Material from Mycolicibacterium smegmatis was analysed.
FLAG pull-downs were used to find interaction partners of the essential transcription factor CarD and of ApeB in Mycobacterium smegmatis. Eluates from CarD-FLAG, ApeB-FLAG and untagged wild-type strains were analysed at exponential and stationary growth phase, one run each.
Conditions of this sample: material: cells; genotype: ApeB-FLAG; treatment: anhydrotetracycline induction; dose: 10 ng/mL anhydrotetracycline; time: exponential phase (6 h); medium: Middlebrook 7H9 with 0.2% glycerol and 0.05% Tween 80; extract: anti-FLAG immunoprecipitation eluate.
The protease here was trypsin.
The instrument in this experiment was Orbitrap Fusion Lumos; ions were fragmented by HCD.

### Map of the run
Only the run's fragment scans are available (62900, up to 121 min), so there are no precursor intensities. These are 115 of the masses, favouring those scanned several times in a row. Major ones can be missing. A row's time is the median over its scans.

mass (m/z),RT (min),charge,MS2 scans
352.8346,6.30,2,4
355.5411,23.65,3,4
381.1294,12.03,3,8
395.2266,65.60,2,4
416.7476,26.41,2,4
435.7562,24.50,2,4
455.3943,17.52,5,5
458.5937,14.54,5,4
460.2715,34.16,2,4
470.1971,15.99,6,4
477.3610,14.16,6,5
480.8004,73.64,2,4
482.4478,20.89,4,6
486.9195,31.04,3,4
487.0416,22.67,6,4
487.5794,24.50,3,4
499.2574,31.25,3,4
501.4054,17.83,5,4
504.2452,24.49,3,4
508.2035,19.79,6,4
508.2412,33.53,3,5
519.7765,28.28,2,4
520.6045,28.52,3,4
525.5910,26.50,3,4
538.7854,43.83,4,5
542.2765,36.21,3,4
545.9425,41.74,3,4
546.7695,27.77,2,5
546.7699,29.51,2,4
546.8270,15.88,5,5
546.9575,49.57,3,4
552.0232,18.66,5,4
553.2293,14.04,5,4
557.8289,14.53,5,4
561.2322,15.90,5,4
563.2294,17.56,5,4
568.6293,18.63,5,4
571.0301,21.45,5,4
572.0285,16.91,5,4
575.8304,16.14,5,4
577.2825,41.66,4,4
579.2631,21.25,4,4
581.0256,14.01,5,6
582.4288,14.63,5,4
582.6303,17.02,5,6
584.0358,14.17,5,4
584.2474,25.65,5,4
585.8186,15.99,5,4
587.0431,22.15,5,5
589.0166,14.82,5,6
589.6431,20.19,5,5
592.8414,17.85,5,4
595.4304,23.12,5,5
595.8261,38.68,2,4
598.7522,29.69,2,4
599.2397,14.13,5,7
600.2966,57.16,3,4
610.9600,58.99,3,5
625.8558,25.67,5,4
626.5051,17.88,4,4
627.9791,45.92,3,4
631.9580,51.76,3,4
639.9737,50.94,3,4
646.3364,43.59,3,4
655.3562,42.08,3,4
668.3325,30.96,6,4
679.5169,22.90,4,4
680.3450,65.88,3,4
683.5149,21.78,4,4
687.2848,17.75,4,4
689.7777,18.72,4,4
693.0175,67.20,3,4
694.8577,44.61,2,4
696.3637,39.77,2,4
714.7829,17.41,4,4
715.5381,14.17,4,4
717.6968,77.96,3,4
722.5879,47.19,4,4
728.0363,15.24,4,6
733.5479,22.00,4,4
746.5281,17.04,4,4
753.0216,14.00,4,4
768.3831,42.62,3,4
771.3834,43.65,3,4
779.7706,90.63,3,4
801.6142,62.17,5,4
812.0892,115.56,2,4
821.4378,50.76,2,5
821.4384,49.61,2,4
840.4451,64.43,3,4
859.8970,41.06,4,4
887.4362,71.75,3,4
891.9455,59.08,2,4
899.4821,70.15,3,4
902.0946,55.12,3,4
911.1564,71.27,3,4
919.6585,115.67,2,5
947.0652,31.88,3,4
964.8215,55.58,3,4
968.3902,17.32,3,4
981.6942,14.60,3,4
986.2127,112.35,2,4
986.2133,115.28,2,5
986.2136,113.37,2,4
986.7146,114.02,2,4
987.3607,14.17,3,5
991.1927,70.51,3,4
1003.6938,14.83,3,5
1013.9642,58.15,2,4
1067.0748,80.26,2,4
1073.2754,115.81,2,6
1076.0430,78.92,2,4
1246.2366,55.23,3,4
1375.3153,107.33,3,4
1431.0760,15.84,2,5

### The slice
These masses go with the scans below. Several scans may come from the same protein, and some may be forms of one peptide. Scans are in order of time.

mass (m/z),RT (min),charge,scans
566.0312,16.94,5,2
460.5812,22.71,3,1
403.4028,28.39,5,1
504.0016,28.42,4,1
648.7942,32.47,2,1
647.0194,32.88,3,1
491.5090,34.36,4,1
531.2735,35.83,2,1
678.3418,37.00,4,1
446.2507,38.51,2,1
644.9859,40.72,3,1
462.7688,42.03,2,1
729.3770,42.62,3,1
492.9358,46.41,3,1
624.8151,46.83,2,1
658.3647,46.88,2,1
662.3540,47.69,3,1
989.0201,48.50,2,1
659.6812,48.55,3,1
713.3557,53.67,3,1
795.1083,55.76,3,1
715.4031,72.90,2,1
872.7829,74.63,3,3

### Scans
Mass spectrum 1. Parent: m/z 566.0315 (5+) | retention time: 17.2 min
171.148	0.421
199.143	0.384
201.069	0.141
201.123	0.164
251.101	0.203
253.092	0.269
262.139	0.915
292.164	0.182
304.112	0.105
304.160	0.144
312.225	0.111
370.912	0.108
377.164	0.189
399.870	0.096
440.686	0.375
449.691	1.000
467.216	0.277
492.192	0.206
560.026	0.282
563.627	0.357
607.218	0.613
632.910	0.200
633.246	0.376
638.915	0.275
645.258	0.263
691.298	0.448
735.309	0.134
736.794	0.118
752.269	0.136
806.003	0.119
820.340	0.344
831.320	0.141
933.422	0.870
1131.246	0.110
Peak identities: none
Candidate: unassigned

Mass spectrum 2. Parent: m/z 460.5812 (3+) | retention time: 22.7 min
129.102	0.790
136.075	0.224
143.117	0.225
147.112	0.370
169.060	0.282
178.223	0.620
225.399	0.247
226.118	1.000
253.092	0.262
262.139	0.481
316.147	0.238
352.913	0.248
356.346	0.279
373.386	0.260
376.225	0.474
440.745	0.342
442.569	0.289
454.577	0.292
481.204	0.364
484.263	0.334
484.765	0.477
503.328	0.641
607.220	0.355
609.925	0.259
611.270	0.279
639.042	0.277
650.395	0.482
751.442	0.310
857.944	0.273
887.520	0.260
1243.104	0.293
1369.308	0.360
Peak identities:
y1-H2O	129.102
y4	503.328
y5	650.395
y6 2+	376.225
y1	147.112
y7 2+	440.745
y8 2+	484.263
y6	751.442
precursor-H2O 3+	454.577
b2-NH3	169.060
b7-H2O	611.270
Candidate: QGGGISETFTVRK
Match probability: 0.99
Source protein: Large ribosomal subunit protein bL19 (rplS, A0QV42)

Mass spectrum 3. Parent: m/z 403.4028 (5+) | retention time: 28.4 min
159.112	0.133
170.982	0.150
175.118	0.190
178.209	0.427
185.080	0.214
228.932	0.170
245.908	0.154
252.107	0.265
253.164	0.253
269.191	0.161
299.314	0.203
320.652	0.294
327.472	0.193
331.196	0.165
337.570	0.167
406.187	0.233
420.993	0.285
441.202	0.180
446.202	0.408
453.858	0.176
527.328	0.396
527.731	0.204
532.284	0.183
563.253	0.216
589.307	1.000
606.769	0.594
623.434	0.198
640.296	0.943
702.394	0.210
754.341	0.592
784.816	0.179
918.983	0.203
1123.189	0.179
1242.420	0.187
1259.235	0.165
Peak identities:
b5	589.307
y5	640.296
y10 2+	606.769
y6	754.341
y7 2+	446.202
y5 2+	320.652
int. HN	252.107
b2-NH3	253.164
y3	406.187
y9 2+	563.253
b6	702.394
y8 2+	527.731
y1	175.118
b4	532.284
Candidate: IRFDGLVSAYHNPHC[Carbamidomethyl]AR
Match probability: 0.99
Source protein: FAD dependent oxidoreductase (MSMEI_6299, I7FN36)

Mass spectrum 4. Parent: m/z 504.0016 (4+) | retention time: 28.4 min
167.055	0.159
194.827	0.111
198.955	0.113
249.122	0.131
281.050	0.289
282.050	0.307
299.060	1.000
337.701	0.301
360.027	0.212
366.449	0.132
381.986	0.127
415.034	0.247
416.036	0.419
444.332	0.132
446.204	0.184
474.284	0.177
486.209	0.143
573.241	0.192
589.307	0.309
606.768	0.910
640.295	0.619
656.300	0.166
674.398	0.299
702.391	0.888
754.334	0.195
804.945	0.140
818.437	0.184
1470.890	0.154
Same neutral mass as scan 3, in a different charge state and at about the same time. Recurring here: scan 3's b5, b6, y5, y6, y7 2+ and y10 2+.
Peak identities:
y10 2+	606.768
b6	702.391
y5	640.295
b5	589.307
a6	674.398
y6	754.334
y7 2+	446.204
y11 2+	656.300
int. AYHN	486.209
Candidate: IRFDGLVSAYHNPHC[Carbamidomethyl]AR
Match probability: 0.90
Source protein: FAD dependent oxidoreductase (MSMEI_6299, I7FN36)

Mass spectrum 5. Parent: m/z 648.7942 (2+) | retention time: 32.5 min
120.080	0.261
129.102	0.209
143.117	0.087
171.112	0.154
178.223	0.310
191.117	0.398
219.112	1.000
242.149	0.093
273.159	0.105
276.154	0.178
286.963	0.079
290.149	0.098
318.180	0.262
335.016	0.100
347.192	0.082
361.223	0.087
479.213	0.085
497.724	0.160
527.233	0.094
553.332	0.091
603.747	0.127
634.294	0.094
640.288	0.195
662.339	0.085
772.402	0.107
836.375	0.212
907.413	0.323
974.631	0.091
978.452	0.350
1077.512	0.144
Peak identities:
b11	978.452
b10	907.413
b9	836.375
precursor-NH3 2+	640.288
Candidate: HAAAAVADEAAGDAG
Match probability: 0.45
Source protein: Uncharacterized protein (MSMEI_5401, I7G809), if the peptide is right

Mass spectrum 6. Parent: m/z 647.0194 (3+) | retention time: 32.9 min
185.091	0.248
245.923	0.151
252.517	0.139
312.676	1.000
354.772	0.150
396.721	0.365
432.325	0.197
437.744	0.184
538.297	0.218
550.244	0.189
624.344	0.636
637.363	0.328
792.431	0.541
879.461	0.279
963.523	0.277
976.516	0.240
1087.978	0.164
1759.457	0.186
Peak identities:
y6 2+	312.676
y6	624.344
y8	792.431
y8 2+	396.721
b7	637.363
y9	879.461
b11	963.523
int. PS	185.091
y10	976.516
b6	538.297
Candidate: APAAVQVPASAPSPAPPSAPR
Match probability: 0.90
Source protein: Flavin-binding monooxygenase (MSMEI_1992, I7FI54)

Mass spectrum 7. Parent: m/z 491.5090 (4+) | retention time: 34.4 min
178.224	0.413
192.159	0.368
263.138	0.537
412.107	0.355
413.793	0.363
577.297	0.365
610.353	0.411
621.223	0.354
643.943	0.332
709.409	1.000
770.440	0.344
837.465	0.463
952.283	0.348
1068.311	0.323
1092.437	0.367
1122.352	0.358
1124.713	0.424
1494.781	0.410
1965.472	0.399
Peak identities:
y7	709.409
y8	837.465
b6	610.353
y11 2+	577.297
Candidate: DKLPGVAENAMQGGLHVAR
Match probability: 0.60
Source protein: FAD-dependent pyridine nucleotide-disulfide oxidoreductase (MSMEI_3376, I7GBB6), if the peptide is right

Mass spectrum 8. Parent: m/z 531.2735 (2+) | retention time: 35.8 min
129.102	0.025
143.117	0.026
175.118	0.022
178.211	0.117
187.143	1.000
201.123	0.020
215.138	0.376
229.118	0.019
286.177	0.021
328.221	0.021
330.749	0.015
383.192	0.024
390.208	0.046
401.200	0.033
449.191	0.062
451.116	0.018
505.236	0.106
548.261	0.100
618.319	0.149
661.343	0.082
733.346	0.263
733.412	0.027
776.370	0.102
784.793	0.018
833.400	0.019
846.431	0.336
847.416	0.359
Peak identities:
a2	187.143
b2	215.138
y6	776.370
y4	548.261
y5	661.343
y3	449.191
b4	401.200
b4-H2O	383.192
y1	175.118
b3	286.177
int. DL-CO	201.123
int. DL	229.118
Candidate: TLADLVC[Carbamidomethyl]NR
Match probability: 0.99
Source protein: FAD dependent oxidoreductase (MSMEI_6299, I7FN36)
Another precursor seems to contribute: TLLDIDNTR (2+), giving b3 328.221, y3 390.208, y4 505.236, y5 618.319, y6 733.346, y7 846.431

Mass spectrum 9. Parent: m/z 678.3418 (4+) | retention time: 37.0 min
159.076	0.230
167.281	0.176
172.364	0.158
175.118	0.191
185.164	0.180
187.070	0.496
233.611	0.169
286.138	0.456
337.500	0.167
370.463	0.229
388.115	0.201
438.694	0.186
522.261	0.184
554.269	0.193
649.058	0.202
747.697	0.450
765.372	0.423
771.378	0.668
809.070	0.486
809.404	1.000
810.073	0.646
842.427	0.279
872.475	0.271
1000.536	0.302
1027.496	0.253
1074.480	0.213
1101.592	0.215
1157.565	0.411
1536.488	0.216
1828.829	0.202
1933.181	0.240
Peak identities:
y22 3+ iso1	809.404
y21 3+	771.378
b2	187.070
y22 3+	809.070
b3	286.138
y20 3+	747.697
b22 3+	765.372
y9	1000.536
y8	872.475
a2	159.076
y10	1101.592
y1	175.118
Candidate: GEVIASTFDRPPSDHTQAAELAIER
Match probability: 0.90
Source protein: Transcription termination factor Rho (rho, I7G6F1)

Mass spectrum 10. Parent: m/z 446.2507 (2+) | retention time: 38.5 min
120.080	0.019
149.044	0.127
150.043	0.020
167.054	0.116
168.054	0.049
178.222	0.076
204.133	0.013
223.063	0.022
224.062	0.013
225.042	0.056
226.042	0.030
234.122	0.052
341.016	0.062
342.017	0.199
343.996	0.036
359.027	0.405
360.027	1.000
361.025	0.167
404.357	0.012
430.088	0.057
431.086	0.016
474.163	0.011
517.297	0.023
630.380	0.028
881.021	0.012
Peak identities:
a2	234.122
y6	630.380
y5	517.297
imm. F	120.080
y2	204.133
Candidate: NFIEALGK
Match probability: 0.90
Source protein: Carbamoyl phosphate synthase large chain (carB, A0QWS5)

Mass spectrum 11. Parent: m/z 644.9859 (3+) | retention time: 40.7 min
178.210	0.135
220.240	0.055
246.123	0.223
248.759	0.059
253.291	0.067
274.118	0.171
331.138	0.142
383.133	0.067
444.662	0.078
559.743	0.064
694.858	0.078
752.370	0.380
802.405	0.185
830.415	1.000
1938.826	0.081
Peak identities:
y15 2+	830.415
y13 2+	752.370
a2	246.123
b2	274.118
b3	331.138
y12 2+	694.858
Candidate: SWGVDVTELSREQAAER
Match probability: 0.90
Source protein: FAD dependent oxidoreductase (MSMEI_6299, I7FN36)

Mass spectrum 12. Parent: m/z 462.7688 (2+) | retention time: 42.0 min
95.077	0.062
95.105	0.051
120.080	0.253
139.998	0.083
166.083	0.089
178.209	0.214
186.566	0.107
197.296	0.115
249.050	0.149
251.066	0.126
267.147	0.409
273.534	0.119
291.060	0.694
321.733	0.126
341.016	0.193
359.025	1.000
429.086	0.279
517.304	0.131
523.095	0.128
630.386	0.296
Peak identities:
a2	267.147
y6	630.386
imm. F	120.080
y5	517.304
Candidate: FFLATAVR
Match probability: 0.90
Source protein: Spore protein YkvP/CgeB glycosyl transferase-like domain-containing protein (MSMEI_5810, I7FTP4)

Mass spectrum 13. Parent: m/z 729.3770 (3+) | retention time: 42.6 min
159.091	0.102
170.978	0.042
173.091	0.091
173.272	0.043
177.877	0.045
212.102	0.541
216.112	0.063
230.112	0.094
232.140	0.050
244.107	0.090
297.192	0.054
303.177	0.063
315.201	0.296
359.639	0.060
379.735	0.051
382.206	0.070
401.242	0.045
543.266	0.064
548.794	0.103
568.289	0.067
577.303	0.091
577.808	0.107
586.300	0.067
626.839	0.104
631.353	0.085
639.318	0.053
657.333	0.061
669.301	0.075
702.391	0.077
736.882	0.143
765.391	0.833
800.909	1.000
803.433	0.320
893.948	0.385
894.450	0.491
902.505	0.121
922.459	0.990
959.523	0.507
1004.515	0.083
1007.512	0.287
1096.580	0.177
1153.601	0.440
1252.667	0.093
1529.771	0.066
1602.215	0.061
Peak identities:
y17 2+	800.909
y19 2+	922.459
y16 2+	765.391
b3-H2O	212.102
y10	959.523
y18 2+ iso1	894.450
y12	1153.601
y18 2+	893.948
y8	803.433
y21 2+	1007.512
y11	1096.580
y15 2+	736.882
y9	902.505
y12 2+ iso1	577.808
y13 2+	626.839
y11 2+	548.794
imm. W	159.091
b3	230.112
y13	1252.667
b2	173.091
y12 2+	577.303
int. GW	244.107
y6	631.353
y7	702.391
b5-H2O	382.206
b6-H2O	568.289
b6	586.300
y16	1529.771
y3	303.177
int. GW-CO	216.112
b7	657.333
b7-H2O	639.318
y2	232.140
Candidate: ATGLGWAGGYVGHGVTATNLAGR
Match probability: 0.99
Source protein: FAD dependent oxidoreductase (MSMEI_6299, I7FN36)

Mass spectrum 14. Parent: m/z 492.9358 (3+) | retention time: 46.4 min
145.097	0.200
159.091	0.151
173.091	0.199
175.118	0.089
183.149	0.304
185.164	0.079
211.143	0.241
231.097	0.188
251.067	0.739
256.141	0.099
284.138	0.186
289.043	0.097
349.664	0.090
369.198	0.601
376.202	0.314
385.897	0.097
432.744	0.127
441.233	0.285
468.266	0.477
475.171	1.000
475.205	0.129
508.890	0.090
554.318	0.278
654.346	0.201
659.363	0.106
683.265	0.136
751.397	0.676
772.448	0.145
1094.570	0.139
Peak identities:
y6	751.397
y3	369.198
y4	468.266
y6 2+	376.202
int. PL-CO	183.149
int. PLTE	441.233
int. PLTEL	554.318
int. PL	211.143
y5	654.346
a2	145.097
b2	173.091
int. TE	231.097
int. PW	284.138
imm. W	159.091
y9	1094.570
y7 2+	432.744
y1	175.118
Candidate: ATPLTELPWVGHR
Match probability: 0.99
Source protein: FAD dependent oxidoreductase (MSMEI_6299, I7FN36)

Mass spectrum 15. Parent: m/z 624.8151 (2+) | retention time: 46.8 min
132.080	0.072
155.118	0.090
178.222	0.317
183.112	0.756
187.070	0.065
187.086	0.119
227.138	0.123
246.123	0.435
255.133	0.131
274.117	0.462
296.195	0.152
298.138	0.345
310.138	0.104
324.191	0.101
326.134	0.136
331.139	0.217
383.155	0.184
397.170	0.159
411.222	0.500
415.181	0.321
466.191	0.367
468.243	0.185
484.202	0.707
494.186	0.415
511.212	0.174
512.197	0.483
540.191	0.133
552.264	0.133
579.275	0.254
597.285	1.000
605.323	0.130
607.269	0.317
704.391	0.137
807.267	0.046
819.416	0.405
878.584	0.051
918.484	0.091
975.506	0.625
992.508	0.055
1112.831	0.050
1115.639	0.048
Peak identities:
y9	975.506
b2	274.117
a2	246.123
y7	819.416
b3	331.139
y6	704.391
y5	605.323
y8	918.484
Candidate: SWGVDVTELSR
Match probability: 0.99
Source protein: FAD dependent oxidoreductase (MSMEI_6299, I7FN36)

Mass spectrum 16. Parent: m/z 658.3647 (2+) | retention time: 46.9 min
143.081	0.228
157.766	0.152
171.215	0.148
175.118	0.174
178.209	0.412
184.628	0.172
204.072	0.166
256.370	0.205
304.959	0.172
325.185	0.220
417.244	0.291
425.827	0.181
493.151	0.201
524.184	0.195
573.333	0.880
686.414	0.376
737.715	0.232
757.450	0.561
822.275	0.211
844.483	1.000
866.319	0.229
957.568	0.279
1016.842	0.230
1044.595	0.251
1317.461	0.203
Peak identities:
y8	844.483
y5	573.333
y7	757.450
y6	686.414
y3	417.244
y9	957.568
y10	1044.595
b2	143.081
y1	175.118
Candidate: AAESLSALGVELR
Match probability: 0.99
Source protein: FAD-dependent pyridine nucleotide-disulfide oxidoreductase (MSMEI_3376, I7GBB6)

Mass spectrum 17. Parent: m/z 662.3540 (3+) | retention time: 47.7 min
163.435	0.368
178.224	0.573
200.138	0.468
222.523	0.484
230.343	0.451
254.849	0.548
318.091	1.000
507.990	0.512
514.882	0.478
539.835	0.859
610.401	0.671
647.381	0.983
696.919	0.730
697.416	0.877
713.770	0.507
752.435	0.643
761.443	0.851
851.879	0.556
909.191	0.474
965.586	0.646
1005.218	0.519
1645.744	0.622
Peak identities:
b3	318.091
y12 2+	647.381
y13 2+ iso1	697.416
y10 2+	539.835
y13 2+	696.919
y5	610.401
y9	965.586
y14-NH3 2+	752.435
Candidate: SDDFQVSQLGANLPKPLR
Match probability: 0.90
Source protein: Steroid C26-monooxygenase (cyp140, I7G3R5)

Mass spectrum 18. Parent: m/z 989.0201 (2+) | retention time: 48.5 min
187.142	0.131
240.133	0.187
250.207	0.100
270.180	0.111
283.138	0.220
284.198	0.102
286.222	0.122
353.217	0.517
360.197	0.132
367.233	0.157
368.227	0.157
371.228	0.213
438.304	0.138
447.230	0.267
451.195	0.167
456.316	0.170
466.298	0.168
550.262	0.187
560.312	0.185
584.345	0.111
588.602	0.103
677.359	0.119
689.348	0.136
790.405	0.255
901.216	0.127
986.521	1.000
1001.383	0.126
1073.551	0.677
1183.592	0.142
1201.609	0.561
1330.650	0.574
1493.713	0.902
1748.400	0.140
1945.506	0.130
Peak identities:
y9	986.521
y13	1493.713
y10	1073.551
y12	1330.650
y11	1201.609
b4-H2O	353.217
y4	447.230
y7	790.405
b4	371.228
y5	560.312
b5-H2O	466.298
y11-H2O	1183.592
y6	689.348
y3	360.197
b3	270.180
Candidate: LGVTIYEQSPVTEISQGR
Match probability: 0.99
Source protein: FAD dependent oxidoreductase (MSMEI_6299, I7FN36)

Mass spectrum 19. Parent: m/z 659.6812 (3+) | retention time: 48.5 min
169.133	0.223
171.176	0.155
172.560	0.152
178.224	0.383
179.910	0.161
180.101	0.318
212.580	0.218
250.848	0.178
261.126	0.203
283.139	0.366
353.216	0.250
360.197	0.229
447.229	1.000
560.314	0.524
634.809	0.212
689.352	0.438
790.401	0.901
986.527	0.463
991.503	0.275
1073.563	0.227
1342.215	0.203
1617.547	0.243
The same neutral mass as scan 18, at another charge and at about the same time. The peaks in common include that scan's y3, y4, y5, y6, y7, y9 and y10.
Peak identities:
y4	447.229
y7	790.401
y5	560.314
y9	986.527
y6	689.352
b9	991.503
b4-H2O	353.216
y3	360.197
y10	1073.563
Candidate: LGVTIYEQSPVTEISQGR
Match probability: 0.90
Source protein: FAD dependent oxidoreductase (MSMEI_6299, I7FN36)

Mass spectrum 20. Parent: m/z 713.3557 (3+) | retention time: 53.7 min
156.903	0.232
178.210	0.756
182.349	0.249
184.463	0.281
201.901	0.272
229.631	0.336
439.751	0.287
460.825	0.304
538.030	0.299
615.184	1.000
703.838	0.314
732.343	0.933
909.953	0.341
Peak identities:
y13 2+	732.343
y16 2+	909.953
y12 2+	703.838
Candidate: YGVELIGADFEAIQRGEDR
Match probability: 0.60
Source protein: Carbamoyl phosphate synthase large chain (carB, A0QWS5), if the peptide is right

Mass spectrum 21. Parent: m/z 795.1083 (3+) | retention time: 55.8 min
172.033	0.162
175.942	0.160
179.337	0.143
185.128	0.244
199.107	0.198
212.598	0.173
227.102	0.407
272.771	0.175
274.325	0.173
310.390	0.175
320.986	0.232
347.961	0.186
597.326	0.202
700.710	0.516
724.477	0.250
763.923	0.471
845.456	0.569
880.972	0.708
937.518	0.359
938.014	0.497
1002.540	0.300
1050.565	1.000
Peak identities:
y19 2+	1050.565
y16 2+	880.972
y15 2+	845.456
y19 3+	700.710
y17 2+ iso1	938.014
y14 2+	763.923
int. PE	227.102
y17 2+	937.518
b2	185.128
int. PE-CO	199.107
Candidate: LAVPEIAYANPLVERPAAIGYR
Match probability: 0.90
Source protein: P49 protein (MSMEG_2377, A0QUY1)

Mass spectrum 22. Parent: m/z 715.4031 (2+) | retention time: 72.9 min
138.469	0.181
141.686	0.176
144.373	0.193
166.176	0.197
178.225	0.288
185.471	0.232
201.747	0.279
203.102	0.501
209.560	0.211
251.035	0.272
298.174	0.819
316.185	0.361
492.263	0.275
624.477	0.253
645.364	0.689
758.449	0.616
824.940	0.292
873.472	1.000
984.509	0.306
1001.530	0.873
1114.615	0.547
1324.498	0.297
Peak identities:
y8	873.472
y9	1001.530
b3-H2O	298.174
y6	645.364
y7	758.449
y10	1114.615
b2	203.102
b3	316.185
y9-NH3	984.509
y9-H2O 2+	492.263
Candidate: TTILQDIANAITR
Match probability: 0.99
Source protein: Transcription termination factor Rho (rho, I7G6F1)

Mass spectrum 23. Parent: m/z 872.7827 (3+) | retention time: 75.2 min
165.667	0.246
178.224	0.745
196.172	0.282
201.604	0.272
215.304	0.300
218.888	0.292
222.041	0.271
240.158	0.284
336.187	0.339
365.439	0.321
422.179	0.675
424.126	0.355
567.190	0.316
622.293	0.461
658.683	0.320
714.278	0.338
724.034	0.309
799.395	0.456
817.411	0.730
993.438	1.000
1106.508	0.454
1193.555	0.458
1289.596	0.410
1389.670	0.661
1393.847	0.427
Peak identities: none
Candidate: unassigned

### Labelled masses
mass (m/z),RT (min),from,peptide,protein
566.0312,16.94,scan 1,not assigned,-
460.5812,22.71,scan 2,QGGGISETFTVRK,rplS
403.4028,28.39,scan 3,IRFDGLVSAYHNPHC[Carbamidomethyl]AR,FAD dependent oxidoreductase (I7FN36)
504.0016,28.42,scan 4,IRFDGLVSAYHNPHC[Carbamidomethyl]AR,FAD dependent oxidoreductase (I7FN36)
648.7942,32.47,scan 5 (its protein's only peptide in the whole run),HAAAAVADEAAGDAG (only a guess),"Uncharacterized protein (I7G809), if the peptide is right (rests on one peptide)"
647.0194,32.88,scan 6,APAAVQVPASAPSPAPPSAPR,Flavin-binding monooxygenase (I7FI54)
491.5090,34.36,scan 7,DKLPGVAENAMQGGLHVAR (uncertain),"FAD-dependent pyridine nucleotide-disulfide oxidoreductase (I7GBB6), if the peptide is right"
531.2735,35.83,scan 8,TLADLVC[Carbamidomethyl]NR,FAD dependent oxidoreductase (I7FN36)
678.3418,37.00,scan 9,GEVIASTFDRPPSDHTQAAELAIER,rho
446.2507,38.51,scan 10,NFIEALGK,carB
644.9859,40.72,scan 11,SWGVDVTELSREQAAER,FAD dependent oxidoreductase (I7FN36)
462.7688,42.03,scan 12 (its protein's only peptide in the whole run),FFLATAVR,Spore protein YkvP/CgeB glycosyl transferase-like domain-containing protein (I7FTP4) (rests on one peptide)
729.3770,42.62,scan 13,ATGLGWAGGYVGHGVTATNLAGR,FAD dependent oxidoreductase (I7FN36)
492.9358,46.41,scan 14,ATPLTELPWVGHR,FAD dependent oxidoreductase (I7FN36)
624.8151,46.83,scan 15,SWGVDVTELSR,FAD dependent oxidoreductase (I7FN36)
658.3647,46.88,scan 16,AAESLSALGVELR,FAD-dependent pyridine nucleotide-disulfide oxidoreductase (I7GBB6)
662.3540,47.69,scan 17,SDDFQVSQLGANLPKPLR,cyp140
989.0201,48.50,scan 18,LGVTIYEQSPVTEISQGR,FAD dependent oxidoreductase (I7FN36)
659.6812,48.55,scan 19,LGVTIYEQSPVTEISQGR,FAD dependent oxidoreductase (I7FN36)
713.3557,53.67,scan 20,YGVELIGADFEAIQRGEDR (uncertain),"carB, if the peptide is right"
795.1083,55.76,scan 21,LAVPEIAYANPLVERPAAIGYR,P49 protein (A0QUY1)
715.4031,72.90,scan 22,TTILQDIANAITR,rho
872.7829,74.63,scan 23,not assigned,-

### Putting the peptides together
- Scans 3, 4, 8, 11, 13, 14, 15, 18 and 19: 7 peptides of FAD dependent oxidoreductase (MSMEI_6299, I7FN36). These scans cover residues 150-183, 200-217 and 363-407 of its 457 residues.
- Scans 9 and 22: 2 peptides of Transcription termination factor Rho (rho, I7G6F1). These scans cover residues 443-455 and 483-507 of its 685 residues.